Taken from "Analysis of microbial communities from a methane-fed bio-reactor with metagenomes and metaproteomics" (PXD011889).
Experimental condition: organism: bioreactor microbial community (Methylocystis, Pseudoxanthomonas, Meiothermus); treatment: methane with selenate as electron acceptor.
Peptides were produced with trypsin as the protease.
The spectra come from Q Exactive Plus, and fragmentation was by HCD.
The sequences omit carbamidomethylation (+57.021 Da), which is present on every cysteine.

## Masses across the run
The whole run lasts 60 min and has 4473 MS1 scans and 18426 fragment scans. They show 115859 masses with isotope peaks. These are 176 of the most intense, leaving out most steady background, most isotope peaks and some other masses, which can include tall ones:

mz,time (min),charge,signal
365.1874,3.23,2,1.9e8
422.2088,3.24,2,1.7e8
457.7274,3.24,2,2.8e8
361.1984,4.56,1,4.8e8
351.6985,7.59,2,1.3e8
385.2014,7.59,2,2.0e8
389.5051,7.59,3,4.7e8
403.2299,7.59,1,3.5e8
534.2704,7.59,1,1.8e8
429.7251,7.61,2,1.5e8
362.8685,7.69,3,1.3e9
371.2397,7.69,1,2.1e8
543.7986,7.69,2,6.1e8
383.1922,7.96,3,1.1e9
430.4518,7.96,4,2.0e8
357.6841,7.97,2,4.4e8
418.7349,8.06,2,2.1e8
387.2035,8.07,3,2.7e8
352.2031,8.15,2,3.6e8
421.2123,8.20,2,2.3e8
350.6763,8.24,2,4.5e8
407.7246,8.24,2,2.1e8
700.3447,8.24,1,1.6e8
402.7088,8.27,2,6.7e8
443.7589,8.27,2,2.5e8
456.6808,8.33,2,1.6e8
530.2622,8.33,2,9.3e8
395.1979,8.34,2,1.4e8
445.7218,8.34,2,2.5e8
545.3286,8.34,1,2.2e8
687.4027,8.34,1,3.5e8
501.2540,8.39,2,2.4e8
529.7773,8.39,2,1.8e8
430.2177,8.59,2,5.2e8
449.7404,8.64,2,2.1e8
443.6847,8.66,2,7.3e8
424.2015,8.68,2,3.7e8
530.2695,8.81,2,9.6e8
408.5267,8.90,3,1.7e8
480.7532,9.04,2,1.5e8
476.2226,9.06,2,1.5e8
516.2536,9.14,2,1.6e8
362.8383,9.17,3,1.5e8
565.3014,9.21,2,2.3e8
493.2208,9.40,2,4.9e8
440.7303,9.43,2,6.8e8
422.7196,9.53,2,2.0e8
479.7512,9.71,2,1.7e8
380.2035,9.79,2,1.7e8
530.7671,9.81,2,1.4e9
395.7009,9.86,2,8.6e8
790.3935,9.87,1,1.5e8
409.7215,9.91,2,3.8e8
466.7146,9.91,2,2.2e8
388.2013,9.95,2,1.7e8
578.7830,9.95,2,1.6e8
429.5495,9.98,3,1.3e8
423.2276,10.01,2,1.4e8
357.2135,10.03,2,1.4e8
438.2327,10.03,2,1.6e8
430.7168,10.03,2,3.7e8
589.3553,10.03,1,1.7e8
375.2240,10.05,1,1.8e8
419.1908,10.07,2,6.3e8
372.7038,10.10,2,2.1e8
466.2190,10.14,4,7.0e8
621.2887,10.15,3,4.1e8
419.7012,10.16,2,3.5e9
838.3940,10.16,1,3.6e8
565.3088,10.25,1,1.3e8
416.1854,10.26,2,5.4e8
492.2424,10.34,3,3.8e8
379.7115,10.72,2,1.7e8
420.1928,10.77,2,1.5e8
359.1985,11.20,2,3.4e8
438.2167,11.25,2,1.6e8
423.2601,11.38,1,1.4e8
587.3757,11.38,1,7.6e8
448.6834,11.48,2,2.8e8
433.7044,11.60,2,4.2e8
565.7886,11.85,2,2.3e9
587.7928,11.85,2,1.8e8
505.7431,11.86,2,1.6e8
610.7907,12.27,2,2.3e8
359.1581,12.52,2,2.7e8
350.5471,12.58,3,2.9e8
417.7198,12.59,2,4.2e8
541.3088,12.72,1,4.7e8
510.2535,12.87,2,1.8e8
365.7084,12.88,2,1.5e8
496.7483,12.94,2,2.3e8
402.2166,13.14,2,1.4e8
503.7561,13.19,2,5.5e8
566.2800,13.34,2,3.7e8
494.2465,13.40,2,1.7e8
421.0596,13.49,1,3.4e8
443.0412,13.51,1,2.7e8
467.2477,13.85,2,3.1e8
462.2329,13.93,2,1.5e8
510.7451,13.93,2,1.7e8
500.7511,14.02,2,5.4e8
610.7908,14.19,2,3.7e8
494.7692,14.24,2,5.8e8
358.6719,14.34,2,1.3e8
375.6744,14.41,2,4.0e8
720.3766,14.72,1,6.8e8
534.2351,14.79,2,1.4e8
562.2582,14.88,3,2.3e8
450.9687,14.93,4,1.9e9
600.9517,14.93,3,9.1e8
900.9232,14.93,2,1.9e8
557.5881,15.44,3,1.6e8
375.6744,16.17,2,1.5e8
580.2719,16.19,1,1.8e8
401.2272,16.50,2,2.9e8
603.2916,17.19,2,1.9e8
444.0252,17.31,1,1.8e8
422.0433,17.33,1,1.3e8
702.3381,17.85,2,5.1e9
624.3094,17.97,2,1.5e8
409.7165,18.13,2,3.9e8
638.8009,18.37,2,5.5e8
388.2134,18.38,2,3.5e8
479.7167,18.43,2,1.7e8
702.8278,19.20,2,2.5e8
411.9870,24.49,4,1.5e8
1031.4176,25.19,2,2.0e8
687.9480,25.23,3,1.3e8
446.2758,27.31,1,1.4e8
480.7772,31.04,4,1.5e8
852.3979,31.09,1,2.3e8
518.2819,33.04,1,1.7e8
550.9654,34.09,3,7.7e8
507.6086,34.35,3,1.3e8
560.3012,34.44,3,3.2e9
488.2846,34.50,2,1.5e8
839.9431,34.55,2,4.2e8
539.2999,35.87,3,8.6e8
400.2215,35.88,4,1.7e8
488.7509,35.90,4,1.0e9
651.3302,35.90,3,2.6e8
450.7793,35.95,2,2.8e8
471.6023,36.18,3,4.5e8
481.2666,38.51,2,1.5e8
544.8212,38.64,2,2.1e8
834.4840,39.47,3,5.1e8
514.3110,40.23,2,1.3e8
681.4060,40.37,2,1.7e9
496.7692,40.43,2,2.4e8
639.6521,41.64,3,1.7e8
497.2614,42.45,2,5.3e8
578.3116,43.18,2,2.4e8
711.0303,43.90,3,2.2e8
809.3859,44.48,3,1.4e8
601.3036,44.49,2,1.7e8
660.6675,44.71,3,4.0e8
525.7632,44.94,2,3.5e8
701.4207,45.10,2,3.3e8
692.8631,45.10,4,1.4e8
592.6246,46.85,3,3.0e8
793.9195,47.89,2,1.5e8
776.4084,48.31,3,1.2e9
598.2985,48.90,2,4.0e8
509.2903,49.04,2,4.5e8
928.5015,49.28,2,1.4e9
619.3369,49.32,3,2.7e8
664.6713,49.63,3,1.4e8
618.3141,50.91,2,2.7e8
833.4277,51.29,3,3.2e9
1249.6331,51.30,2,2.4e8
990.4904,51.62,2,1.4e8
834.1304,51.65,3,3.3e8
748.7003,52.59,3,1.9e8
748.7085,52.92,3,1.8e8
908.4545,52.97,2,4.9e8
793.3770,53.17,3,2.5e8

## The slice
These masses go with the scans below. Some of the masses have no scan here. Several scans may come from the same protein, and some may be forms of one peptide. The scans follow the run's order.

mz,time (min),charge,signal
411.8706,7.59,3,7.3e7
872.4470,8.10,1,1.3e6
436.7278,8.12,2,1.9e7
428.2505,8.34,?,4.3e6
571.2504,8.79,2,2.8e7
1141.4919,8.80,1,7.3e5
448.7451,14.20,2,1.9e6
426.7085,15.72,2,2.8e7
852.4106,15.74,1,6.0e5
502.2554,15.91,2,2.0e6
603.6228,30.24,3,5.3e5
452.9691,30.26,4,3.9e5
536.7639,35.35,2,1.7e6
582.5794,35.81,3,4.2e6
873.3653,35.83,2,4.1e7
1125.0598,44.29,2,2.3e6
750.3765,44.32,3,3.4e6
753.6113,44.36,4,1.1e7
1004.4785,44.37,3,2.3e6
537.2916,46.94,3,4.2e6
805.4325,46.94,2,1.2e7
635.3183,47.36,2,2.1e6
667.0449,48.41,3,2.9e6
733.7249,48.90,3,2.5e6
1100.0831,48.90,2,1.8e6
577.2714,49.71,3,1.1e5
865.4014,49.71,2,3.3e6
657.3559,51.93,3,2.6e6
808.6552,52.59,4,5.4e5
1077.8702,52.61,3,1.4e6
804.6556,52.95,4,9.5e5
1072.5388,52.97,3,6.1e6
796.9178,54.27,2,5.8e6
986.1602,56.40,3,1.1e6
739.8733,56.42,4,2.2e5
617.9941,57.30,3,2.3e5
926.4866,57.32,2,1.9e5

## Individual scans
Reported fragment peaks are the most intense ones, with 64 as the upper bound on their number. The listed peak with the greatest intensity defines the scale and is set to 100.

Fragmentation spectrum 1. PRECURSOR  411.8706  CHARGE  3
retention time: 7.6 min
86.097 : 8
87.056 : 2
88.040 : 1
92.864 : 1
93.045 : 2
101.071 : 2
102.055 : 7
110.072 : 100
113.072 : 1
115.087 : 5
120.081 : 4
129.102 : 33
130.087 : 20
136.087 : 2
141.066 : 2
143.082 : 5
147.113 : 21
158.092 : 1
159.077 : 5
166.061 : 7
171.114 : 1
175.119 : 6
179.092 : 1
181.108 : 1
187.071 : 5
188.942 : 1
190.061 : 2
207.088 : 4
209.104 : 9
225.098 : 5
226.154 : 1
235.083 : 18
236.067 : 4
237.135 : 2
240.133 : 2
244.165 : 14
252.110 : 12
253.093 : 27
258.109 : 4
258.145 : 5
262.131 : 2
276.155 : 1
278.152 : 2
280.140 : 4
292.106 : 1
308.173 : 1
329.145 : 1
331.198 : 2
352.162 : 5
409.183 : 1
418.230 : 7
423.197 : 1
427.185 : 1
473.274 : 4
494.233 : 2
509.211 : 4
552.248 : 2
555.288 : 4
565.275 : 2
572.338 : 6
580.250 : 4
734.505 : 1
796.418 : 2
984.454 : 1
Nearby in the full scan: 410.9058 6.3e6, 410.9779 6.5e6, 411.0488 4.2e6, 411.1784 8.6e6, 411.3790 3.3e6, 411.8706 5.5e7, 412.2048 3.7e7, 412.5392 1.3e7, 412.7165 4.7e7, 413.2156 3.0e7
Assignments: 147.113 = y1 +K, 276.155 = y2 +E, 418.230 = y4 +AA, 555.288 = y5 +H, 252.110 = b2 +NH, 509.211 = b5 +GEA, 580.250 = b6 +A, 129.102 = y1-H2O, 130.087 = y1-NH3, 258.145 = y2-H2O, 235.083 = b2-NH3, 292.106 = b3-NH3, 87.056 = a1, 115.087 = internal-AA-CO, 143.082 = internal-AA, 159.077 = internal-GE-CO, 171.114 = internal-AV, 181.108 = internal-HA-CO, 187.071 = internal-GE, 209.104 = internal-HA, 237.135 = internal-VH, 258.109 = internal-GEA, 280.140 = internal-HAA, 308.173 = internal-AVH, 329.145 = internal-GEAA, 409.183 = internal-HAAE, 102.055 = imm E, 110.072 = imm H
Rank 1: NHGEAAVHAAEK
Est. probability: 0.99
Source protein: a variant or close relative of Chaperone protein DnaK (dnaK_1, A0A9W6GRY0, Methylocystis echinoides)

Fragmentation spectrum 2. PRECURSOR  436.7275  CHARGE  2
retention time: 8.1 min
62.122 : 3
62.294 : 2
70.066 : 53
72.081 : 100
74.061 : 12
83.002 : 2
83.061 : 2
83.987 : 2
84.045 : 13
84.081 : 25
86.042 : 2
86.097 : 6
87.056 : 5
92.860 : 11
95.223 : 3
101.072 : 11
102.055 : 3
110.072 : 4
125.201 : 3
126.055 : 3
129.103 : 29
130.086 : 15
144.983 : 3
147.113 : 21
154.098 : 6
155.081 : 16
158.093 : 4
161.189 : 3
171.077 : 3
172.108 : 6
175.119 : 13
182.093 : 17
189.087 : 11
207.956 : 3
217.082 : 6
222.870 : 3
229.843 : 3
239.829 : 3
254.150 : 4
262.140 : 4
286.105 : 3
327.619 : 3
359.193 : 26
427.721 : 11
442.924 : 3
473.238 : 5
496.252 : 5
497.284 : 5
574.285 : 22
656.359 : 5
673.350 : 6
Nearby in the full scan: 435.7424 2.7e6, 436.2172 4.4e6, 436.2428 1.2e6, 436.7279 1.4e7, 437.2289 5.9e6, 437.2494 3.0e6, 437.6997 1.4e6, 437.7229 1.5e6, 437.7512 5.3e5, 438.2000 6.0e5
Assignments: 147.113 = y1 +K, 262.140 = y2 +D, 359.193 = y3 +P, 473.238 = y4 +N, 574.285 = y5 +T, 673.350 = y6 +V, 129.103 = y1-H2O, 130.086 = y1-NH3, 182.093 = b2-H2O, 496.252 = b5-H2O, 101.072 = a1, 172.108 = a2, 427.721 = precursor-H2O(2+), 70.066 = imm P, 72.081 = imm V, 74.061 = imm T, 84.045 = imm Q-NH3, 84.081 = imm K-NH3, 87.056 = imm N
Rank 1: QAVTNPDK
Est. probability: 0.95
Source protein: Chaperone protein DnaK (dnaK_1, A0A9W6GRY0, Methylocystis echinoides)

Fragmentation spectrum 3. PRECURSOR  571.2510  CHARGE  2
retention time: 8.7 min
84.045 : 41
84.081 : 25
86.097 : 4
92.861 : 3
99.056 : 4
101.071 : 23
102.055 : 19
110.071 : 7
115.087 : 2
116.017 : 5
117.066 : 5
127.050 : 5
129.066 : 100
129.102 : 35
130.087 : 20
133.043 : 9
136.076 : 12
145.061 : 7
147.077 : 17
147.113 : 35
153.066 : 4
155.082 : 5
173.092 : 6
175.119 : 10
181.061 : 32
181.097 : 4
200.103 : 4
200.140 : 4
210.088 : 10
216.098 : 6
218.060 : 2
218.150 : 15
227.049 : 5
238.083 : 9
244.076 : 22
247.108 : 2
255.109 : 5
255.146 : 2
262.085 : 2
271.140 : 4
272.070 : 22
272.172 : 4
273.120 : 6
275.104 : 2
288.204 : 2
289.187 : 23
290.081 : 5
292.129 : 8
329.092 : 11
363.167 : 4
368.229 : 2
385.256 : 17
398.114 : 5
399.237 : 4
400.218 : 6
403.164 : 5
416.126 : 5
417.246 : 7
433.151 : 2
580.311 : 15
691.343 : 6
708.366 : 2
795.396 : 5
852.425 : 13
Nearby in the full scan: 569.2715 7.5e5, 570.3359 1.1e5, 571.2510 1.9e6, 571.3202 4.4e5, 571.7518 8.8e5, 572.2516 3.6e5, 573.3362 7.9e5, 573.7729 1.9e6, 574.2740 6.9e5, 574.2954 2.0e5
Assignments: 147.113 = y1 +K, 218.150 = y2 +A, 289.187 = y3 +A, 417.246 = y4 +Q, 580.311 = y5 +Y, 708.366 = y6 +Q, 795.396 = y7 +S, 852.425 = y8 +G, 290.081 = b2 +EC, 129.102 = y1-H2O, 130.087 = y1-NH3, 200.140 = y2-H2O, 399.237 = y4-H2O, 400.218 = y4-NH3, 691.343 = y6-NH3, 272.070 = b2-H2O, 329.092 = b3-H2O, 416.126 = b4-H2O, 102.055 = a1, 262.085 = a2, 255.109 = internal-GSQ-H2O, 271.140 = internal-QAA, 273.120 = internal-GSQ, 363.167 = internal-YQA, 433.151 = internal-CGSQ, 84.045 = imm E-H2O, 84.081 = imm K-NH3, 101.071 = imm Q, 133.043 = imm C(cam), 136.076 = imm Y
Rank 1: ECGSQYQAAK
Est. probability: 0.99
Source protein: Uncharacterized protein (F7D13_05780, A0ABX6EHZ2, Methylocystis rosea)

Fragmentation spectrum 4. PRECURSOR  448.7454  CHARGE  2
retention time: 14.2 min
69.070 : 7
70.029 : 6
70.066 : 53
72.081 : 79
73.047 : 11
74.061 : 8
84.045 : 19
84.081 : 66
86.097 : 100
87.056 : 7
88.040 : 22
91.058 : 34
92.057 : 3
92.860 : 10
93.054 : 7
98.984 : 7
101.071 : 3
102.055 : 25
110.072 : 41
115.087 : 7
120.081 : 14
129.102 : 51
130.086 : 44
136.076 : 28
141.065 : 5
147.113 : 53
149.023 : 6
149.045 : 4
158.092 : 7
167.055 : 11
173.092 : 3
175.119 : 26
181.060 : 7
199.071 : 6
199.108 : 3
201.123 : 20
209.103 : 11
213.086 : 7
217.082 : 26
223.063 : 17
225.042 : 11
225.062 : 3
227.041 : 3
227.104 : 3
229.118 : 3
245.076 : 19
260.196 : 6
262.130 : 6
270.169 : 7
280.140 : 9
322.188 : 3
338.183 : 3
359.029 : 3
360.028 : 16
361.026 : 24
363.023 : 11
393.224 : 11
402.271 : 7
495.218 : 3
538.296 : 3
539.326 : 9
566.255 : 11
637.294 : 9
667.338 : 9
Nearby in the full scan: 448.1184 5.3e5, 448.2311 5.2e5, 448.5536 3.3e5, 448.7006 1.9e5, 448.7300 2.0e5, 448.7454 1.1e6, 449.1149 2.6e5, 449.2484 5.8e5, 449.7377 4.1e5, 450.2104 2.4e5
Assignments: 147.113 = y1 +K, 260.196 = y2 +I, 402.271 = y4 +AA, 539.326 = y5 +H, 270.169 = y5(2+), 245.076 = b2 +DE, 495.218 = b4 +IH, 566.255 = b5 +A, 637.294 = b6 +A, 129.102 = y1-H2O, 130.086 = y1-NH3, 88.040 = a1, 217.082 = a2, 280.140 = internal-HAA, 322.188 = internal-IHA, 393.224 = internal-IHAA, 84.045 = imm E-H2O, 84.081 = imm K-NH3, 86.097 = imm L/I, 102.055 = imm E, 110.072 = imm H
Rank 1: DEIHAAIK
Est. probability: 0.80
Source protein: Glyceraldehyde-3-phosphate dehydrogenase (LMG27198_00250, A0A9W6GPD3, Methylocystis echinoides), if the peptide is right

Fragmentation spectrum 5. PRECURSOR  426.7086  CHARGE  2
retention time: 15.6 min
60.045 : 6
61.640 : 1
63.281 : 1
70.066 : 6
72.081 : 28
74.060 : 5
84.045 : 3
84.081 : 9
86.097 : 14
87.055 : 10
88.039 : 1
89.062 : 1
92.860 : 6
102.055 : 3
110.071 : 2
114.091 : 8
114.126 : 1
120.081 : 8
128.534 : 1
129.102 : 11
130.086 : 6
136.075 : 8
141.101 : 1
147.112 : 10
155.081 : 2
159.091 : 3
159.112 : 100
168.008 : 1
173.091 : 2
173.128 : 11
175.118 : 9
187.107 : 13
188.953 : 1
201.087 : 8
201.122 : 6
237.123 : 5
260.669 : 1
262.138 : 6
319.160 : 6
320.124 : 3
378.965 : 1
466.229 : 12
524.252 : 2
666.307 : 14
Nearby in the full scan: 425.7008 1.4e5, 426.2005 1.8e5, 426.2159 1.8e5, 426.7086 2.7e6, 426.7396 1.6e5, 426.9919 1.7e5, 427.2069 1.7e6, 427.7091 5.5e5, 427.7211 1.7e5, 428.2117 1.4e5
Assignments: 147.112 = y1 +K, 262.138 = y2 +D, 319.160 = y3 +G, 466.229 = y4 +F, 666.307 = y6 +AE, 187.107 = b2 +SV, 129.102 = y1-H2O, 130.086 = y1-NH3, 60.045 = a1, 159.112 = a2, 173.091 = internal-AE-CO, 201.087 = internal-AE, 320.124 = internal-FGD, 72.081 = imm V, 84.045 = imm E-H2O, 84.081 = imm K-NH3, 88.039 = imm D, 102.055 = imm E, 120.081 = imm F
Rank 1: SVAEFGDK
Est. probability: 0.98
Source protein: Chaperone protein DnaK (dnaK_1, A0A9W6GRY0, Methylocystis echinoides)

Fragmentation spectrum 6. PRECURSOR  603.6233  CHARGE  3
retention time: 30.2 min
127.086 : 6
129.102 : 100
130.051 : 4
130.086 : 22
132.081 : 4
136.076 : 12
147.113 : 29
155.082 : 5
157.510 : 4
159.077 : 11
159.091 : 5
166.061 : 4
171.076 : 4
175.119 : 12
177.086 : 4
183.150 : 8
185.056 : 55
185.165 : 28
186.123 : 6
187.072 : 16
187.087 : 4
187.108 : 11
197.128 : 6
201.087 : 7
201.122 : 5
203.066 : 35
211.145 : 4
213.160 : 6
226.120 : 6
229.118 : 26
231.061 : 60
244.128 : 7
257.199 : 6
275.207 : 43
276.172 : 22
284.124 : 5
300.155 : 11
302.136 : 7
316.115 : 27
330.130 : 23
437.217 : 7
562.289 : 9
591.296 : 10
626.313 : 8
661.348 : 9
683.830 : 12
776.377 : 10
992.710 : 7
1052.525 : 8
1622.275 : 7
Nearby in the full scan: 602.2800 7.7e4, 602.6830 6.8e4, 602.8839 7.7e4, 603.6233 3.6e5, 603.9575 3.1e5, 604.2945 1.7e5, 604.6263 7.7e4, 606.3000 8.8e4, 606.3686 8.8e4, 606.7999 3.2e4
Assignments: 147.113 = y1 +K, 275.207 = y2 +K, 562.289 = y5 +GDD, 661.348 = y6 +V, 776.377 = y7 +D, 626.313 = y11(2+), 683.830 = y12(2+) +D, 231.061 = b2 +DD, 330.130 = b3 +V, 129.102 = y1-H2O, 130.086 = y1-NH3, 257.199 = y2-H2O, 187.108 = y3-NH3(2+), 244.128 = y4-H2O(2+), 203.066 = a2, 302.136 = a3, 300.155 = internal-IDA, 316.115 = internal-DAE
Rank 1: DDVIDAEFKDVGDDKK
Est. probability: 0.99
Source protein: Chaperone protein DnaK (dnaK_1, A0A9W6GRY0, Methylocystis echinoides)

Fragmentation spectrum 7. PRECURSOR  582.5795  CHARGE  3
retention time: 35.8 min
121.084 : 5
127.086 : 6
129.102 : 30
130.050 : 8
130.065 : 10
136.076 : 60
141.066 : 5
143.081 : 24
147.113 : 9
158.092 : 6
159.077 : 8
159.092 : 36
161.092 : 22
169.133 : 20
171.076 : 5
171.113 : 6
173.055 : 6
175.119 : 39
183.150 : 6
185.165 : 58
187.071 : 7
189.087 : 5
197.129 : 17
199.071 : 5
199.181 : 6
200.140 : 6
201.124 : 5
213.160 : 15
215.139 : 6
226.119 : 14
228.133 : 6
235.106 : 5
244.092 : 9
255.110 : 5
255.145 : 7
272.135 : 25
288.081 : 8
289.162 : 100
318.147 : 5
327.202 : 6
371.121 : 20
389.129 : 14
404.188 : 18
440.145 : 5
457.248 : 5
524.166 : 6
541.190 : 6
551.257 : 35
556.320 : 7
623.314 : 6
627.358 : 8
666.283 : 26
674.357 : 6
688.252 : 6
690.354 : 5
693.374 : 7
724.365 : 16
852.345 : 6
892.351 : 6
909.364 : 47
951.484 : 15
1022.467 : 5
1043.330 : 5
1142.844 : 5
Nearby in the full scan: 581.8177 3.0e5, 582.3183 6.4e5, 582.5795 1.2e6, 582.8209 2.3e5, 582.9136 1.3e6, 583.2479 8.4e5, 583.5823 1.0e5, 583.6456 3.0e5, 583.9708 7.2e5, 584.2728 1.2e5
Assignments: 175.119 = y1 +R, 289.162 = y2 +N, 404.188 = y3 +D, 551.257 = y4 +F, 666.283 = y5 +D, 852.345 = y7 +GE, 909.364 = y8 +G, 189.087 = b2 +ST, 158.092 = y1-NH3, 272.135 = y2-NH3, 892.351 = y8-NH3, 171.076 = b2-H2O, 161.092 = a2, 228.133 = internal-LGG, 244.092 = internal-GGE, 288.081 = internal-N[+0.9840]GD, 389.129 = internal-TN[+0.9840]GD
Rank 1: STN[+0.9840]GDTFLGGEDFDNR
Est. probability: 0.90
Source protein: Chaperone protein DnaK (dnaK_1, A0A9W6GRY0, Methylocystis echinoides)

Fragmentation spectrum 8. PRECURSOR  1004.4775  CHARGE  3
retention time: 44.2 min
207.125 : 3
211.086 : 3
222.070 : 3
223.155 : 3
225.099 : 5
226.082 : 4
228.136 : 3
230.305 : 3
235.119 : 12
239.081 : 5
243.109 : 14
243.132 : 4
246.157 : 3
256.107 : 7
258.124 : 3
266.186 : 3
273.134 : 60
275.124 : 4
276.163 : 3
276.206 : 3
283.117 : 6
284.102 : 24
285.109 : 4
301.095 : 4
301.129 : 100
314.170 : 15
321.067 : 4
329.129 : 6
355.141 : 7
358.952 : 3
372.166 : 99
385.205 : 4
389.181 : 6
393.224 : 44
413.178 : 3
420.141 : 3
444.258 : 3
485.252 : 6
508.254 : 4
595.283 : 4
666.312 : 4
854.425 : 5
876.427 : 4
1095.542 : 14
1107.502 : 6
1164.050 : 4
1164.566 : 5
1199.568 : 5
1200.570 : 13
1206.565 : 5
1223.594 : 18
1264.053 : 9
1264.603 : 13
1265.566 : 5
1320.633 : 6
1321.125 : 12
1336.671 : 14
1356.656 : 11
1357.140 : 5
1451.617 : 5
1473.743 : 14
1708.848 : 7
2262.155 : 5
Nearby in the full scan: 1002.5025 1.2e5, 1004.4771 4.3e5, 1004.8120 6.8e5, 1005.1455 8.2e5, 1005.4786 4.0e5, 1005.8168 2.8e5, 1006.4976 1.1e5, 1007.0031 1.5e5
Assignments: 246.157 = y2 +AR, 393.224 = y3 +F, 508.254 = y4 +D, 595.283 = y5 +S, 1107.502 = y20(2+), 1164.050 = y21(2+) +I, 1199.568 = y22(2+) +A, 1320.633 = y24(2+) +IE, 301.129 = b2 +NW, 372.166 = b3 +A, 485.252 = b4 +I, 283.117 = b2-H2O, 284.102 = b2-NH3, 355.141 = b3-NH3, 1200.570 = b22-NH3(2+), 273.134 = a2, 207.125 = internal-PH-CO, 235.119 = internal-PH, 243.132 = internal-IE, 258.124 = internal-WA, 275.124 = internal-HH, 314.170 = internal-AIE, 321.067 = internal-CC, 385.205 = internal-AIEA, 1321.125 = y24(2+) 13C
Rank 1: NWAIEAICCVAPHHIQGTGTISSDFAR
Est. probability: 0.90
Source protein: OmpW family protein (EHO51_14550, A0A3G8M7G7, Methylocystis rosea)

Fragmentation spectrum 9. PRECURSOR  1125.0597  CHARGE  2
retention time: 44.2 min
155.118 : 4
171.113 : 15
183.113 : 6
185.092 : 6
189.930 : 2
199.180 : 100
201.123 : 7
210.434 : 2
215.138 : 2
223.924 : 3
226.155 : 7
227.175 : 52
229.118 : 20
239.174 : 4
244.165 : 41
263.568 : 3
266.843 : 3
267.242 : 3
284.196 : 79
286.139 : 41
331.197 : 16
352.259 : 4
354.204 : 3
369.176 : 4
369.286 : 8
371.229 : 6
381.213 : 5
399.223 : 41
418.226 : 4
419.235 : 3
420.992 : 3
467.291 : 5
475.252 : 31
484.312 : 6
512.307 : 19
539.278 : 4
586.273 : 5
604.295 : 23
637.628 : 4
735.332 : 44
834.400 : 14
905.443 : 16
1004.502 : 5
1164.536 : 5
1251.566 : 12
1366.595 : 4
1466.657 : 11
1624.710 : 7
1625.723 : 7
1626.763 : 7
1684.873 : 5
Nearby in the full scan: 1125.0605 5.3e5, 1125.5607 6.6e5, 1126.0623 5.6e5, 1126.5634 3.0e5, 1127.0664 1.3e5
Assignments: 244.165 = y2 +PK, 331.197 = y3 +S, 418.226 = y4 +S, 475.252 = y5 +G, 604.295 = y6 +E, 735.332 = y7 +M, 834.400 = y8 +V, 905.443 = y9 +A, 1004.502 = y10 +V, 1164.536 = y11 +C, 1251.566 = y12 +S, 1466.657 = y14 +TN, 227.175 = b2 +II, 284.196 = b3 +G, 512.307 = b5 +ID, 226.155 = y2-H2O, 199.180 = a2, 484.312 = a5, 171.113 = internal-IG, 185.092 = internal-SP, 201.123 = internal-ID-CO, 229.118 = internal-ID, 286.139 = internal-GID, 399.223 = internal-IGID
Rank 1: IIGIDLGTTNSCVAVMEGSSPK
Est. probability: 0.98
Source protein: a variant or close relative of Chaperone protein DnaK (dnaK_1, A0A9W6GRY0, Methylocystis echinoides)

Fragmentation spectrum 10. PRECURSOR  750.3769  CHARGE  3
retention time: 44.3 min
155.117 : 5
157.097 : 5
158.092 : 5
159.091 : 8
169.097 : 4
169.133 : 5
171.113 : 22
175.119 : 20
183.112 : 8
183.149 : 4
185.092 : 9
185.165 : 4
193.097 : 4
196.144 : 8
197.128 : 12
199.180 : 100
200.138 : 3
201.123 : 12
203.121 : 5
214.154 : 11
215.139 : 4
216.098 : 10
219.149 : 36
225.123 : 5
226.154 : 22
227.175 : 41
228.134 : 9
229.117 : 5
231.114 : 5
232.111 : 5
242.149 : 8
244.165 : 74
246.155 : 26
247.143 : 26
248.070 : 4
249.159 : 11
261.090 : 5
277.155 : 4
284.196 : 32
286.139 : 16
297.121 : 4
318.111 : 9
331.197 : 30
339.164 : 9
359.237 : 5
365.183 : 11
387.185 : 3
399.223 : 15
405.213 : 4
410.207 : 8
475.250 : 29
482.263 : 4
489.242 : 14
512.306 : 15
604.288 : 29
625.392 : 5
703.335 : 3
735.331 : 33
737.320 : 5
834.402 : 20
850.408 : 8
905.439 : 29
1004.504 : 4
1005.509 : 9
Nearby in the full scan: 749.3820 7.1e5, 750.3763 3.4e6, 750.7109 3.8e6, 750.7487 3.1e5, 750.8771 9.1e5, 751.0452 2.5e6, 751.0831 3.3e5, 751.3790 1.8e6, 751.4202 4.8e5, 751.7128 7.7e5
Same neutral mass as scan 9, in a different charge state and at about the same time. Shared peaks include that scan's y2, y3, y5, y6, y7, y8, y9 and y10.
Assignments: 244.165 = y2 +PK, 331.197 = y3 +S, 475.250 = y5 +GS, 604.288 = y6 +E, 735.331 = y7 +M, 834.402 = y8 +V, 905.439 = y9 +A, 1004.504 = y10 +V, 227.175 = b2 +II, 284.196 = b3 +G, 512.306 = b5 +ID, 625.392 = b6 +L, 226.154 = y2-H2O, 157.097 = y3-H2O(2+), 199.180 = a2, 171.113 = internal-IG, 185.092 = internal-SP, 201.123 = internal-ID-CO, 203.121 = internal-VM-CO, 216.098 = internal-TN, 229.117 = internal-ID, 231.114 = internal-VM, 248.070 = internal-SC, 261.090 = internal-ME, 286.139 = internal-GID, 318.111 = internal-MEG, 387.185 = internal-DLGT, 399.223 = internal-IGID
Rank 1: IIGIDLGTTNSCVAVMEGSSPK
Est. probability: 0.99
Source protein: a variant or close relative of Chaperone protein DnaK (dnaK_1, A0A9W6GRY0, Methylocystis echinoides)

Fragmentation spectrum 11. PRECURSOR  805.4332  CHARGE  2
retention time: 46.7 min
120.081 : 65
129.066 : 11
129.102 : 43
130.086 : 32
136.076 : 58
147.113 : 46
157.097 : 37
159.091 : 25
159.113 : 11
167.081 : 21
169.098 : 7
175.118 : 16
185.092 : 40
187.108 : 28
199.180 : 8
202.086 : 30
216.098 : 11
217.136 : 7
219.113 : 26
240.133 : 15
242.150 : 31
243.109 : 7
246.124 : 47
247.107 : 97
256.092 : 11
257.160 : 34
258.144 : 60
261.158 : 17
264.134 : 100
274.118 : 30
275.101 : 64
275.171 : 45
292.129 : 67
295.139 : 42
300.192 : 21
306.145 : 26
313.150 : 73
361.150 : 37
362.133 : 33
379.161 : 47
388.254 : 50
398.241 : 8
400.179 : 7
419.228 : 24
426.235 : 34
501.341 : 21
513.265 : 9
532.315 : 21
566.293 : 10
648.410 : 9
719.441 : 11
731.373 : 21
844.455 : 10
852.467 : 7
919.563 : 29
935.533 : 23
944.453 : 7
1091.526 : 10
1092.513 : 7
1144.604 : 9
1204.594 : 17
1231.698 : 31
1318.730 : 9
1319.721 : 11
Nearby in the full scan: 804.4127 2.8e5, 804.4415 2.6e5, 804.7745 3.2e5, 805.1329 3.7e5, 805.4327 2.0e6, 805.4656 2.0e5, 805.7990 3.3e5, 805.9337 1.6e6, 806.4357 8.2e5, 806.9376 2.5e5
Assignments: 147.113 = y1 +K, 275.171 = y2 +Q, 388.254 = y3 +L, 501.341 = y4 +I, 648.410 = y5 +F, 719.441 = y6 +A, 919.563 = y8 +IS, 1231.698 = y11 +PSQ, 1318.730 = y12 +S, 292.129 = b2 +QY, 379.161 = b3 +S, 129.102 = y1-H2O, 130.086 = y1-NH3, 257.160 = y2-H2O, 258.144 = y2-NH3, 274.118 = b2-H2O, 275.101 = b2-NH3, 361.150 = b3-H2O, 362.133 = b3-NH3, 944.453 = b9-H2O, 1091.526 = b10-H2O, 1092.513 = b10-NH3, 1204.594 = b11-H2O, 264.134 = a2, 157.097 = internal-SP-CO, 167.081 = internal-SP-H2O, 185.092 = internal-SP, 216.098 = internal-SQ, 219.113 = internal-AF, 242.150 = internal-QI, 261.158 = internal-FI, 295.139 = internal-PSQ-H2O, 306.145 = internal-SAF, 313.150 = internal-PSQ, 419.228 = internal-ISAF, 426.235 = internal-PSQI, 513.265 = internal-PSQIS, 120.081 = imm F, 136.076 = imm Y
Rank 1: QYSPSQISAFILQK
Est. probability: 0.99
Source protein: Chaperone protein DnaK (dnaK_1, A0A9W6GRY0, Methylocystis echinoides)

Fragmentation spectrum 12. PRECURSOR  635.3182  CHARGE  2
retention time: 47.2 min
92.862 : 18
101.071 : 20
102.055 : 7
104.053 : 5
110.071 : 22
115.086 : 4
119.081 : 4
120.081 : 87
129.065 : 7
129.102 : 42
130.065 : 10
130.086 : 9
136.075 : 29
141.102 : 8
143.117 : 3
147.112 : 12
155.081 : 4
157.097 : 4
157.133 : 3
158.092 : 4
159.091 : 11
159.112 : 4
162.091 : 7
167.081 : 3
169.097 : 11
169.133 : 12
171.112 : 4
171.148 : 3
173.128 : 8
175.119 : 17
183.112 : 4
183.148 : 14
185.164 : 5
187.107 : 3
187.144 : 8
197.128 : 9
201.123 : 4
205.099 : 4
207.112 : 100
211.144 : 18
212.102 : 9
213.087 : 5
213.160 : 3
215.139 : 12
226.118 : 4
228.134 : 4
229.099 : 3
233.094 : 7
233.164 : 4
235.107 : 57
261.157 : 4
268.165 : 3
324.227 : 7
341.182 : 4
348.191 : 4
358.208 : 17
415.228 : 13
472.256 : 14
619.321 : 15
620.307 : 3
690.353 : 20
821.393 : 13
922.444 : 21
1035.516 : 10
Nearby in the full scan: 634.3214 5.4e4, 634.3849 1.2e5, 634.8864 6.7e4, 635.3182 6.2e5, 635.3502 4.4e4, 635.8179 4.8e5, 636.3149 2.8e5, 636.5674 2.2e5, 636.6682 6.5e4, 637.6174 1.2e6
Assignments: 147.112 = y1 +K, 261.157 = y2 +N, 358.208 = y3 +P, 415.228 = y4 +G, 472.256 = y5 +G, 619.321 = y6 +F, 690.353 = y7 +A, 821.393 = y8 +M, 922.444 = y9 +T, 1035.516 = y10 +L, 235.107 = b2 +SF, 348.191 = b3 +L, 129.102 = y1-H2O, 130.086 = y1-NH3, 341.182 = y3-NH3, 207.112 = a2, 155.081 = internal-GP, 187.144 = internal-LT-CO, 197.128 = internal-LT-H2O, 205.099 = internal-TM-CO, 212.102 = internal-PN, 215.139 = internal-LT, 233.094 = internal-TM, 104.053 = imm M, 120.081 = imm F
Rank 1: SFLTMAFGGPNK
Est. probability: 0.99
Source protein: Group 1 truncated hemoglobin (LMG27198_19610, A0A9W6GTX0, Methylocystis echinoides)

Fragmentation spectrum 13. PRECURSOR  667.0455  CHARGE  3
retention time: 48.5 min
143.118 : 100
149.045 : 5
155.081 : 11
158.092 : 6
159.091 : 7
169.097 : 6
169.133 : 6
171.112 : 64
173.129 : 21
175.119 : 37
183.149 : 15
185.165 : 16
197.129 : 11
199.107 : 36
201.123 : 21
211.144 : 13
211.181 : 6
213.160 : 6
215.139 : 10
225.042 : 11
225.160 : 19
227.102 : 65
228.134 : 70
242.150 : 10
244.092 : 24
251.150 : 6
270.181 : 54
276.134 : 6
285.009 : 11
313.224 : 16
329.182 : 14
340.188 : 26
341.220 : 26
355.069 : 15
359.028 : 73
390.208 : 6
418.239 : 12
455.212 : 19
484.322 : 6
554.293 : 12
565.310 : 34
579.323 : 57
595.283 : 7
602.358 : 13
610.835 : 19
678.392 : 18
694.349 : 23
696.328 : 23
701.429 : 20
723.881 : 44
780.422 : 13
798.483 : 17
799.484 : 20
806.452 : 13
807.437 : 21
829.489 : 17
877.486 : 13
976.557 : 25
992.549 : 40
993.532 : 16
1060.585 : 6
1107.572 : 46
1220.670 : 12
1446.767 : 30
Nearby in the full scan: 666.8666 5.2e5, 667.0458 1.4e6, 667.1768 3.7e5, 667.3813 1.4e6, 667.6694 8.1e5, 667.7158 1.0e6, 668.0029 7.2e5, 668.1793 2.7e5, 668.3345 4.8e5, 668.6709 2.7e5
Assignments: 175.119 = y1 +R, 579.323 = y5, 694.349 = y6 +D, 807.437 = y7 +L, 992.549 = y9 +GK, 1107.572 = y10 +N[+0.9840], 554.293 = y10(2+), 1220.670 = y11 +L, 610.835 = y11(2+), 1446.767 = y13 +PE, 723.881 = y13(2+), 780.422 = y14(2+) +L, 171.112 = b2 +AV, 228.134 = b3 +G, 341.220 = b4 +L, 158.092 = y1-NH3, 877.486 = y16-H2O(2+), 143.118 = a2, 313.224 = a4, 183.149 = internal-LP-CO, 185.165 = internal-LV-CO, 199.107 = internal-PE-CO, 211.144 = internal-LP, 213.160 = internal-LV, 227.102 = internal-PE, 270.181 = internal-VGL, 340.188 = internal-LPE, 455.212 = internal-PELN[+0.9840]
Rank 1: AVGLVLPELN[+0.9840]GKLDGYAIR
Est. probability: 0.98
Source protein: Glyceraldehyde-3-phosphate dehydrogenase (LMG27198_00250, A0A9W6GPD3, Methylocystis echinoides)

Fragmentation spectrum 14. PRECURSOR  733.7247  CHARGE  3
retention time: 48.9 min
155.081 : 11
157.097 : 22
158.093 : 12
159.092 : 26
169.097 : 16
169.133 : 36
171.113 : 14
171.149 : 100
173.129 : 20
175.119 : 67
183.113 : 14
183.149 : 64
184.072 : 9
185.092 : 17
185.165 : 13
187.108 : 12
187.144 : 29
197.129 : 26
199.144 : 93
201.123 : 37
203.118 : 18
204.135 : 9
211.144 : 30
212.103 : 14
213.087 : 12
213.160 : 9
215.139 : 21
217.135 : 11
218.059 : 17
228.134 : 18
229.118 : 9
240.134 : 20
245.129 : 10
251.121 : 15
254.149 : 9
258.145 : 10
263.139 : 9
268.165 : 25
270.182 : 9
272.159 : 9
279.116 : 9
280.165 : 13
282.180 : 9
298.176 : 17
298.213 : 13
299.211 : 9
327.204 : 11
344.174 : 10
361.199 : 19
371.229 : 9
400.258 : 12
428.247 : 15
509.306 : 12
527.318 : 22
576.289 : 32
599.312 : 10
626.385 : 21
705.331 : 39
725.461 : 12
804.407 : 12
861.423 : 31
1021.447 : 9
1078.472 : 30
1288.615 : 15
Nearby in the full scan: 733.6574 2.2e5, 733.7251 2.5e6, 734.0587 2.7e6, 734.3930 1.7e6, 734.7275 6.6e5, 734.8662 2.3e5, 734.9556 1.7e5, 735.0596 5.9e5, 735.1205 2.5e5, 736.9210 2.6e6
Assignments: 175.119 = y1 +R, 361.199 = y2 +W, 576.289 = y4 +TN, 705.331 = y5 +E, 804.407 = y6 +V, 861.423 = y7 +G, 1021.447 = y8 +C, 1078.472 = y9 +G, 1288.615 = y11 +PL, 199.144 = b2 +VV, 298.213 = b3 +V, 626.385 = b7, 725.461 = b8 +V, 158.093 = y1-NH3, 344.174 = y2-NH3, 171.149 = a2, 157.097 = internal-GV, 169.097 = internal-VS-H2O, 171.113 = internal-GL, 173.129 = internal-VT-CO, 183.113 = internal-VT-H2O, 183.149 = internal-PL-CO, 185.092 = internal-SP, 187.108 = internal-VS, 201.123 = internal-VT, 211.144 = internal-PL, 218.059 = internal-GC, 228.134 = internal-GLG, 229.118 = internal-VE, 240.134 = internal-VTG-H2O, 254.149 = internal-TGL-H2O, 258.145 = internal-VTG, 268.165 = internal-PLG, 270.182 = internal-LGV, 272.159 = internal-TGL, 280.165 = internal-SPL-H2O, 298.176 = internal-SPL, 327.204 = internal-GLGV, 371.229 = internal-VTGL, 159.092 = imm W
Rank 1: VVVTGLGVVSPLGCGVETNWR
Est. probability: 0.99
Source protein: 3-oxoacyl-[acyl-carrier-protein] synthase 2 (fabF, A0ABX6EIP6, Methylocystis rosea)

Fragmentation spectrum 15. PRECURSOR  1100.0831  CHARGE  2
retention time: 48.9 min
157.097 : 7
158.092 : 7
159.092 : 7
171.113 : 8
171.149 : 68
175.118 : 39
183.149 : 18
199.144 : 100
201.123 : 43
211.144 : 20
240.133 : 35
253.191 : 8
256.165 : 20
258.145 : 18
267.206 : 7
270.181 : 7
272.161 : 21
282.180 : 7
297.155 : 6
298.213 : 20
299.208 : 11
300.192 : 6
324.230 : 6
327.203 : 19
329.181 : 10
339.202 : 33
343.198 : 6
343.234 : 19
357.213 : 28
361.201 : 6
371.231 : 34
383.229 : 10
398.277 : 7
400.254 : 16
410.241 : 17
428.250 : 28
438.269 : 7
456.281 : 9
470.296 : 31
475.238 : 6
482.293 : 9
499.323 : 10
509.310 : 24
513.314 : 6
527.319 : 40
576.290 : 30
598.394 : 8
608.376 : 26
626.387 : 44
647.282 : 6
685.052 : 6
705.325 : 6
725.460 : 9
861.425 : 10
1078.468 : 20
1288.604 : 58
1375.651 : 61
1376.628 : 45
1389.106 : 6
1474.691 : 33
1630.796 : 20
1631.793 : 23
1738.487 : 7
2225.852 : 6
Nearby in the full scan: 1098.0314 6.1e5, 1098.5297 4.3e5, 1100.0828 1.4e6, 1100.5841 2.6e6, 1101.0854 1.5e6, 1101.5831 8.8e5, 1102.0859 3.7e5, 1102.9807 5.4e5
Same neutral mass as scan 14, in a different charge state and at about the same time. Recurring here: scan 14's b8, y1, y2, y4, y5, y7, y9 and y11.
Assignments: 175.118 = y1 +R, 361.201 = y2 +W, 475.238 = y3 +N, 576.290 = y4 +T, 705.325 = y5 +E, 861.425 = y7 +GV, 1078.468 = y9 +GC, 1288.604 = y11 +PL, 1375.651 = y12 +S, 1474.691 = y13 +V, 1630.796 = y15 +GV, 199.144 = b2 +VV, 298.213 = b3 +V, 456.281 = b5 +TG, 626.387 = b7 +LG, 725.460 = b8 +V, 158.092 = y1-NH3, 438.269 = b5-H2O, 608.376 = b7-H2O, 171.149 = a2, 598.394 = a7, 157.097 = internal-GV, 171.113 = internal-GL, 183.149 = internal-PL-CO, 201.123 = internal-VT, 211.144 = internal-PL, 240.133 = internal-VTG-H2O, 256.165 = internal-GVV, 258.145 = internal-VTG, 270.181 = internal-LGV, 272.161 = internal-TGL, 282.180 = internal-VVT-H2O, 300.192 = internal-VVT, 327.203 = internal-GLGV, 329.181 = internal-TGLG, 343.198 = internal-GVVS, 357.213 = internal-VVTG, 371.231 = internal-VTGL, 383.229 = internal-VVSP, 159.092 = imm W, 1631.793 = y15 13C
Rank 1: VVVTGLGVVSPLGCGVETNWR
Est. probability: 0.99
Source protein: 3-oxoacyl-[acyl-carrier-protein] synthase 2 (fabF, A0ABX6EIP6, Methylocystis rosea)

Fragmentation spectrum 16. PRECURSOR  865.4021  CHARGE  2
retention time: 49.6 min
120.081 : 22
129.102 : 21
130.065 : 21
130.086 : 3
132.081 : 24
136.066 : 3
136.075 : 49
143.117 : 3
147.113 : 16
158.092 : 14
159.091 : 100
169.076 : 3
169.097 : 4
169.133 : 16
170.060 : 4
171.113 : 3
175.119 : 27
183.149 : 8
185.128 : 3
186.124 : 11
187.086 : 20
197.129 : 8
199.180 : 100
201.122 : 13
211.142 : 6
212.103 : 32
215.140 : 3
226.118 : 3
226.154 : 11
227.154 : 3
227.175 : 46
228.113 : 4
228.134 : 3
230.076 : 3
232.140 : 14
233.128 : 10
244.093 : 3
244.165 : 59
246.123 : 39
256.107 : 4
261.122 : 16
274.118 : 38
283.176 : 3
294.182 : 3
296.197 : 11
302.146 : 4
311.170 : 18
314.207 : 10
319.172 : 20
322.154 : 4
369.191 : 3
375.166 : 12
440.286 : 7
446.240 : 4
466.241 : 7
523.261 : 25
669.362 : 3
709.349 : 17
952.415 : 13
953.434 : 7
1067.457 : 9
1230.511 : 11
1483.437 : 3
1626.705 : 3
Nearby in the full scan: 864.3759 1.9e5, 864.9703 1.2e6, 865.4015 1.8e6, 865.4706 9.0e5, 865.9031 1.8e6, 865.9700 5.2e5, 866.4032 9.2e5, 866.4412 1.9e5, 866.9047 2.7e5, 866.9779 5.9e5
Assignments: 175.119 = y1 +R, 232.140 = y2 +G, 319.172 = y3 +S, 466.241 = y4 +F, 523.261 = y5 +G, 1067.457 = y9, 1230.511 = y10 +Y, 227.175 = b2 +IL, 314.207 = b3 +S, 158.092 = y1-NH3, 302.146 = y3-NH3, 296.197 = b3-H2O, 199.180 = a2, 201.122 = internal-LS, 230.076 = internal-DN, 244.093 = internal-NE, 246.123 = internal-SW-CO, 256.107 = internal-SW-H2O, 274.118 = internal-SW, 120.081 = imm F, 136.075 = imm Y, 159.091 = imm W
Rank 1: ILSWYDNEWGFSGR
Est. probability: 0.99
Source protein: Glyceraldehyde-3-phosphate dehydrogenase (LMG27198_00250, A0A9W6GPD3, Methylocystis echinoides)

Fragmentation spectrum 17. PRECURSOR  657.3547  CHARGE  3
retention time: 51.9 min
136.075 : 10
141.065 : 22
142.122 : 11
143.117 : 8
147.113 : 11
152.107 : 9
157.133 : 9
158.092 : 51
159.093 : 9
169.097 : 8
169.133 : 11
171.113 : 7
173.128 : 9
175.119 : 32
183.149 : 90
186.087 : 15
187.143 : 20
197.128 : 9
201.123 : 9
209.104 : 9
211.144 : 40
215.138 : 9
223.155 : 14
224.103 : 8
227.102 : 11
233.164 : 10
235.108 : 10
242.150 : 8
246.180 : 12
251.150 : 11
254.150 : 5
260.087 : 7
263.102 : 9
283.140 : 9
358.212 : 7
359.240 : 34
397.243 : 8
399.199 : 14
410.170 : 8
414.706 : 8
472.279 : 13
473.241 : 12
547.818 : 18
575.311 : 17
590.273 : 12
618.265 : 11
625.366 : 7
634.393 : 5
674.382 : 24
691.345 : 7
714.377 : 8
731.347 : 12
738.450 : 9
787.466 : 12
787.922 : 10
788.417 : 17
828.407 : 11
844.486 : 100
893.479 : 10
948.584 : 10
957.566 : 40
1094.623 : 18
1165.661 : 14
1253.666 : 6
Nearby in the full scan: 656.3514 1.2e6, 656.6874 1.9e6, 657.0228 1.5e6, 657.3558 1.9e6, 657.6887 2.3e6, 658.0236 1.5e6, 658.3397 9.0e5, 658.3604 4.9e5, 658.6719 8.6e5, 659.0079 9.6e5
Assignments: none
Rank 1: no reliable match

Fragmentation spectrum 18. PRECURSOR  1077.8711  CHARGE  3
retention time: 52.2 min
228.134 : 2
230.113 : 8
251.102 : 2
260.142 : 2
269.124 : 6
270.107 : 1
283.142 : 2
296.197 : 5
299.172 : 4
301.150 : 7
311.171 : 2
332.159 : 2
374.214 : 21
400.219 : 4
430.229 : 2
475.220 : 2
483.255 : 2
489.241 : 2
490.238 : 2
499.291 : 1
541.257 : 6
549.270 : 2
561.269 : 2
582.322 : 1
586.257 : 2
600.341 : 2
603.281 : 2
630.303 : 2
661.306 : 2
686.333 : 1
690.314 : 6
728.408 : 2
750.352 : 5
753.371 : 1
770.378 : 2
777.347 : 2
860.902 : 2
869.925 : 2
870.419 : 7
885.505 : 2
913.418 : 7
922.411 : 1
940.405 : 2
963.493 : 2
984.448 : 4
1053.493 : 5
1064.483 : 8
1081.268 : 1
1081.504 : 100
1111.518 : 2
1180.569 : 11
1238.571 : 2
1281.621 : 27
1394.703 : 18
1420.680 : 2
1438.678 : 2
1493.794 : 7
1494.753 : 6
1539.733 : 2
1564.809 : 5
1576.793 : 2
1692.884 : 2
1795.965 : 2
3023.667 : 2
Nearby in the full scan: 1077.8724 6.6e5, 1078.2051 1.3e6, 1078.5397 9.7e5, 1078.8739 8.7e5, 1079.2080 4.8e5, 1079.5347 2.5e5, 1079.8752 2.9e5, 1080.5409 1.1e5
Assignments: 374.214 = y3 +AQR, 489.241 = y4 +D, 603.281 = y5 +N, 750.352 = y6 +F, 913.418 = y7 +Y, 984.448 = y8 +A, 1081.504 = y9 +P, 541.257 = y9(2+), 1180.569 = y10 +V, 1281.621 = y11 +T, 1394.703 = y12 +I, 1564.809 = y14 +AV, 1692.884 = y15 +Q, 777.347 = b7, 940.405 = b8 +Y, 1053.493 = b9 +L, 1238.571 = b11 +GQ, 1438.678 = b13 +TV, 1539.733 = b14 +T, 770.378 = b14(2+), 869.925 = b16(2+) +QA, 586.257 = y5-NH3, 1064.483 = y9-NH3, 661.306 = b12-H2O(2+), 1420.680 = b13-H2O, 230.113 = internal-QT, 283.142 = internal-TQA-H2O, 299.172 = internal-LGQ, 301.150 = internal-TQA, 332.159 = internal-PAY, 400.219 = internal-LGQT, 430.229 = internal-KETA
Rank 1: M[+15.9949]KETAEAYLGQTVTQAVITVPAYFNDAQR
Est. probability: 0.99
Source protein: Chaperone protein DnaK (dnaK_1, A0A9W6GRY0, Methylocystis echinoides)

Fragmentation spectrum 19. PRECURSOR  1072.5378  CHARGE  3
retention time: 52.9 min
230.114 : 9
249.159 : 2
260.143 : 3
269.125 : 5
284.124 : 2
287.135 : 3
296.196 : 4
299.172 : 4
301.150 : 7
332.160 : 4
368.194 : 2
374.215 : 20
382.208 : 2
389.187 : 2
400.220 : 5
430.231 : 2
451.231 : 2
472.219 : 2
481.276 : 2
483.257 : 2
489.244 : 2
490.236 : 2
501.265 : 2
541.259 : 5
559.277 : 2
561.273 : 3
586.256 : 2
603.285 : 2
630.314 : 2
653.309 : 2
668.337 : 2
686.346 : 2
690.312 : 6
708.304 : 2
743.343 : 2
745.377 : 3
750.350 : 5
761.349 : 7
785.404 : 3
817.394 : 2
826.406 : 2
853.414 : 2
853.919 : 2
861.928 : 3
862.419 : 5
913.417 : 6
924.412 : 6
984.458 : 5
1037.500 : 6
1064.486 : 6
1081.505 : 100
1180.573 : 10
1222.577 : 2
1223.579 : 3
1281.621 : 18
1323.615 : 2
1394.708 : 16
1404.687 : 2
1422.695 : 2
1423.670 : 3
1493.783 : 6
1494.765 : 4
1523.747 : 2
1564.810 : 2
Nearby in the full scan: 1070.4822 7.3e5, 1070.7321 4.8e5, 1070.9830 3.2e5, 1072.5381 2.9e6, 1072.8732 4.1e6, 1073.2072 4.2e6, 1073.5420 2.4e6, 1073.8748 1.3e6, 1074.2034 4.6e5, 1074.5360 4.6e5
Against scan 18, this peptide measures about 16.00 Da lighter. Shared peaks include scan 18's y7, y8, y9, y9(2+), y10, y11, y12 and y14. Moved by the same mass: scan 18's b7 to 761.349, b8 to 924.412, b9 to 1037.500, b11 to 1222.577, b13 to 1422.695.
Assignments: 374.215 = y3 +AQR, 489.244 = y4 +D, 603.285 = y5 +N, 750.350 = y6 +F, 913.417 = y7 +Y, 984.458 = y8 +A, 1081.505 = y9 +P, 541.259 = y9(2+), 1180.573 = y10 +V, 1281.621 = y11 +T, 1394.708 = y12 +I, 1493.783 = y13 +V, 1564.810 = y14 +A, 260.143 = b2 +MK, 389.187 = b3 +E, 490.236 = b4 +T, 561.273 = b5 +A, 690.312 = b6 +E, 761.349 = b7 +A, 924.412 = b8 +Y, 1037.500 = b9 +L, 1222.577 = b11 +GQ, 1323.615 = b12 +T, 1422.695 = b13 +V, 1523.747 = b14 +T, 826.406 = b15(2+) +Q, 861.928 = b16(2+) +A, 586.256 = y5-NH3, 1064.486 = y9-NH3, 472.219 = b4-H2O, 743.343 = b7-H2O, 653.309 = b12-H2O(2+), 1404.687 = b13-H2O, 817.394 = b15-H2O(2+), 853.414 = b16-NH3(2+), 230.114 = internal-QT, 269.125 = internal-GQT-H2O, 287.135 = internal-GQT, 299.172 = internal-LGQ, 301.150 = internal-TQA, 332.160 = internal-PAY, 400.220 = internal-LGQT, 430.231 = internal-KETA, 708.304 = internal-PAYFND, 853.919 = b16-NH3(2+) 13C, 1223.579 = b11 13C
Rank 1: MKETAEAYLGQTVTQAVITVPAYFNDAQR
Est. probability: 0.99
Source protein: Chaperone protein DnaK (dnaK_1, A0A9W6GRY0, Methylocystis echinoides)

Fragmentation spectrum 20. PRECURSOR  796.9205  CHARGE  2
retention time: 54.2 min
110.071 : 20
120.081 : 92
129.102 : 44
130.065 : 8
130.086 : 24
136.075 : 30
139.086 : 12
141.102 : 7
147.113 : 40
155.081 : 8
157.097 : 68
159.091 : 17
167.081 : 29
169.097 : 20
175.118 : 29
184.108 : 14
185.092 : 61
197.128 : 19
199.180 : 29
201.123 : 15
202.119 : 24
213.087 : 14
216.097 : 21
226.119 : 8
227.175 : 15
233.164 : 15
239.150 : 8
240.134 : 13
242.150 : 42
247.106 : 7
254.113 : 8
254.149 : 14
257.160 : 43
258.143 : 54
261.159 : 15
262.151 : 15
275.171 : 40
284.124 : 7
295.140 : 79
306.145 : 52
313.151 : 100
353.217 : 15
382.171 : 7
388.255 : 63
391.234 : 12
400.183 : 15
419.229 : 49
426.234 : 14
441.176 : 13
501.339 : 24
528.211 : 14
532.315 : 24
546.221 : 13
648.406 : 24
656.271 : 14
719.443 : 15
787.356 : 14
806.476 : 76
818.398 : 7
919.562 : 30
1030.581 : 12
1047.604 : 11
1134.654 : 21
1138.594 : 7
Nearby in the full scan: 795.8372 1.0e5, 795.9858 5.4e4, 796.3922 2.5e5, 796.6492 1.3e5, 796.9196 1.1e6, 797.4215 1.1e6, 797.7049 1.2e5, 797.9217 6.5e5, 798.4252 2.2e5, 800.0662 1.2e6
Relative to scan 11, the neutral mass is about 17.03 Da lighter. Shared peaks include scan 11's y1, y2, y3, y4, y5, y6 and y8.
Assignments: 147.113 = y1 +K, 275.171 = y2 +Q, 388.255 = y3 +L, 501.339 = y4 +I, 648.406 = y5 +F, 719.443 = y6 +A, 806.476 = y7 +S, 919.562 = y8 +I, 1134.654 = y10 +SQ, 546.221 = b5, 787.356 = b7 +QI, 129.102 = y1-H2O, 130.086 = y1-NH3, 257.160 = y2-H2O, 258.143 = y2-NH3, 1030.581 = y9-NH3, 441.176 = b4-H2O, 528.211 = b5-H2O, 656.271 = b6-H2O, 247.106 = a2, 295.140 = internal-PSQ-H2O, 306.145 = internal-SAF, 313.151 = internal-PSQ, 400.183 = internal-SPSQ, 419.229 = internal-ISAF, 426.234 = internal-PSQI, 120.081 = imm F, 136.075 = imm Y
Rank 1: [-17.0265]-QYSPSQISAFILQK
Est. probability: 0.99
Source protein: Chaperone protein DnaK (dnaK_1, A0A9W6GRY0, Methylocystis echinoides)

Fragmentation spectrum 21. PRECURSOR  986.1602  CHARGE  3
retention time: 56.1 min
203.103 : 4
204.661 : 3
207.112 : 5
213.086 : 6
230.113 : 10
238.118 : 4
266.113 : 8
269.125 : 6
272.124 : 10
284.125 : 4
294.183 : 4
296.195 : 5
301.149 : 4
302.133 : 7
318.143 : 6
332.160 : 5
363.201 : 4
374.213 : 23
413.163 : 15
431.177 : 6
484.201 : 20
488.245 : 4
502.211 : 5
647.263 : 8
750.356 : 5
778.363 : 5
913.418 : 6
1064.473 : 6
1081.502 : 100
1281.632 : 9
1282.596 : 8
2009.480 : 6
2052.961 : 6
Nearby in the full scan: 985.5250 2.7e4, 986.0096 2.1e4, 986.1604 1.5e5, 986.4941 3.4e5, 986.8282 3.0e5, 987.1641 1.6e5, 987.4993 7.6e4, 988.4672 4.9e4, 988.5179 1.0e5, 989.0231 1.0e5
Relative to scan 19, this peptide measures about 259.13 Da lighter. The peaks in common include that scan's y3, y6, y7, y9 and y11. Moved by the same mass: scan 19's b5 to 302.133 (b3 here), b6 to 431.177 (b4 here), b7 to 502.211 (b5 here), b9 to 778.363 (b7 here), b12 to 1064.473 (b10 here).
Assignments: 374.213 = y3 +AQR, 750.356 = y6 +FND, 913.418 = y7 +Y, 1081.502 = y9 +PA, 1281.632 = y11 +TV, 302.133 = b3 +ETA, 431.177 = b4 +E, 502.211 = b5 +A, 778.363 = b7 +YL, 1064.473 = b10 +GQT, 213.086 = b2-H2O, 284.125 = b3-H2O, 413.163 = b4-H2O, 484.201 = b5-H2O, 647.263 = b6-H2O, 203.103 = a2, 230.113 = internal-QT, 272.124 = internal-AEA, 301.149 = internal-TQA, 332.160 = internal-PAY
Rank 1: ETAEAYLGQTVTQAVITVPAYFNDAQR
Est. probability: 0.90
Source protein: Chaperone protein DnaK (dnaK_1, A0A9W6GRY0, Methylocystis echinoides)

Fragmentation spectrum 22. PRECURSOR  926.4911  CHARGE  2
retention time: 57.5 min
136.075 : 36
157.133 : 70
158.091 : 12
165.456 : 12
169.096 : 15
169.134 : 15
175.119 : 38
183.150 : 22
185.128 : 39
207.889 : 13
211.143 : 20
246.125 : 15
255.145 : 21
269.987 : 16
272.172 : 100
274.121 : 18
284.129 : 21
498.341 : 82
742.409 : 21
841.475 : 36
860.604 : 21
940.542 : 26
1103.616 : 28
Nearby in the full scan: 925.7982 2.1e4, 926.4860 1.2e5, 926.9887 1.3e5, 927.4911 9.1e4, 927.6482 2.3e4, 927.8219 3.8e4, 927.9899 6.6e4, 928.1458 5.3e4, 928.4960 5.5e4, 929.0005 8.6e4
Assignments: 175.119 = y1 +R, 272.172 = y2 +P, 498.341 = y4 +LL, 742.409 = y6 +ED, 841.475 = y7 +V, 940.542 = y8 +V, 1103.616 = y9 +Y, 185.128 = b2 +AL, 158.091 = y1-NH3, 255.145 = y2-NH3, 157.133 = a2, 183.150 = internal-LP-CO, 211.143 = internal-LP, 246.125 = internal-CL-CO, 274.121 = internal-CL, 136.075 = imm Y
Rank 1: ALFGSCLYVVEDLLPR
Est. probability: 0.99
Source protein: O-succinylhomoserine sulfhydrylase (metZ, A0A9W6GW04, Methylocystis echinoides)

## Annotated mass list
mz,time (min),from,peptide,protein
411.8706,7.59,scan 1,NHGEAAVHAAEK,a variant or close relative of Chaperone protein DnaK (A0A9W6GRY0)
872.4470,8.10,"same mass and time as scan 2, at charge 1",QAVTNPDK,Chaperone protein DnaK (A0A9W6GRY0)
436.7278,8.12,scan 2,QAVTNPDK,Chaperone protein DnaK (A0A9W6GRY0)
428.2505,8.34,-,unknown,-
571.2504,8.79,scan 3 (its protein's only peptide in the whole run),ECGSQYQAAK,Uncharacterized protein (A0ABX6EHZ2) (rests on one peptide)
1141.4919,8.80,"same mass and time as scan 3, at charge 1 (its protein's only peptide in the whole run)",ECGSQYQAAK,Uncharacterized protein (A0ABX6EHZ2) (rests on one peptide)
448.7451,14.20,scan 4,DEIHAAIK (uncertain),"Glyceraldehyde-3-phosphate dehydrogenase (A0A9W6GPD3), if the peptide is right"
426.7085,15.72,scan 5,SVAEFGDK,Chaperone protein DnaK (A0A9W6GRY0)
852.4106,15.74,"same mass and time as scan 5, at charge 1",SVAEFGDK,Chaperone protein DnaK (A0A9W6GRY0)
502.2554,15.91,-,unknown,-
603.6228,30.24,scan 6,DDVIDAEFKDVGDDKK,Chaperone protein DnaK (A0A9W6GRY0)
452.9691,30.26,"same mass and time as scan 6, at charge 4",DDVIDAEFKDVGDDKK,Chaperone protein DnaK (A0A9W6GRY0)
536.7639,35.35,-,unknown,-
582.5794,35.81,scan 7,STN[+0.9840]GDTFLGGEDFDNR,Chaperone protein DnaK (A0A9W6GRY0)
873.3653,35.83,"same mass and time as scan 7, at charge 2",STN[+0.9840]GDTFLGGEDFDNR,Chaperone protein DnaK (A0A9W6GRY0)
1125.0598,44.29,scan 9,IIGIDLGTTNSCVAVMEGSSPK,a variant or close relative of Chaperone protein DnaK (A0A9W6GRY0)
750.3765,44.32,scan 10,IIGIDLGTTNSCVAVMEGSSPK,a variant or close relative of Chaperone protein DnaK (A0A9W6GRY0)
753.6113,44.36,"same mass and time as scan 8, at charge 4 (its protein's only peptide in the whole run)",NWAIEAICCVAPHHIQGTGTISSDFAR,OmpW family protein (A0A3G8M7G7) (rests on one peptide)
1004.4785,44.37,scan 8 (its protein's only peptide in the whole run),NWAIEAICCVAPHHIQGTGTISSDFAR,OmpW family protein (A0A3G8M7G7) (rests on one peptide)
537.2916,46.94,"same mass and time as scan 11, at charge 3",QYSPSQISAFILQK,Chaperone protein DnaK (A0A9W6GRY0)
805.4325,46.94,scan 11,QYSPSQISAFILQK,Chaperone protein DnaK (A0A9W6GRY0)
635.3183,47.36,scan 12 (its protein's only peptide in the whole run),SFLTMAFGGPNK,Group 1 truncated hemoglobin (A0A9W6GTX0) (rests on one peptide)
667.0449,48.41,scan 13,AVGLVLPELN[+0.9840]GKLDGYAIR,Glyceraldehyde-3-phosphate dehydrogenase (A0A9W6GPD3)
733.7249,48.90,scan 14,VVVTGLGVVSPLGCGVETNWR,fabF
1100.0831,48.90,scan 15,VVVTGLGVVSPLGCGVETNWR,fabF
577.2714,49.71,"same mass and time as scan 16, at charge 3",ILSWYDNEWGFSGR,Glyceraldehyde-3-phosphate dehydrogenase (A0A9W6GPD3)
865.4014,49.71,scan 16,ILSWYDNEWGFSGR,Glyceraldehyde-3-phosphate dehydrogenase (A0A9W6GPD3)
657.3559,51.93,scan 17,unknown,-
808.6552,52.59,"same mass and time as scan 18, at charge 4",M[+15.9949]KETAEAYLGQTVTQAVITVPAYFNDAQR,Chaperone protein DnaK (A0A9W6GRY0)
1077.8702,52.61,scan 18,M[+15.9949]KETAEAYLGQTVTQAVITVPAYFNDAQR,Chaperone protein DnaK (A0A9W6GRY0)
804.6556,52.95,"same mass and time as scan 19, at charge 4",MKETAEAYLGQTVTQAVITVPAYFNDAQR,Chaperone protein DnaK (A0A9W6GRY0)
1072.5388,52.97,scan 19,MKETAEAYLGQTVTQAVITVPAYFNDAQR,Chaperone protein DnaK (A0A9W6GRY0)
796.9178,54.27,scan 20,[-17.0265]-QYSPSQISAFILQK,Chaperone protein DnaK (A0A9W6GRY0)
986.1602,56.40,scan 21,ETAEAYLGQTVTQAVITVPAYFNDAQR,Chaperone protein DnaK (A0A9W6GRY0)
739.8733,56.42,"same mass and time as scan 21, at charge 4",ETAEAYLGQTVTQAVITVPAYFNDAQR,Chaperone protein DnaK (A0A9W6GRY0)
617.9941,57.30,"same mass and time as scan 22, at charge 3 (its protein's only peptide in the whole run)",ALFGSCLYVVEDLLPR,metZ (rests on one peptide)
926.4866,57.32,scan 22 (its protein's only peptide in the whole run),ALFGSCLYVVEDLLPR,metZ (rests on one peptide)

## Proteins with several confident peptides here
- Scans 1, 2, 5, 6, 7, 9, 10, 11, 18, 19, 20 and 21: 9 peptides of Chaperone protein DnaK (dnaK_1, A0A9W6GRY0, Methylocystis echinoides) or of its close relatives.
- Scans 13 and 16: 2 peptides of Glyceraldehyde-3-phosphate dehydrogenase (LMG27198_00250, A0A9W6GPD3, Methylocystis echinoides). These scans cover residues 216-234 and 310-323 of its 335 residues. Scan 4 may belong here too.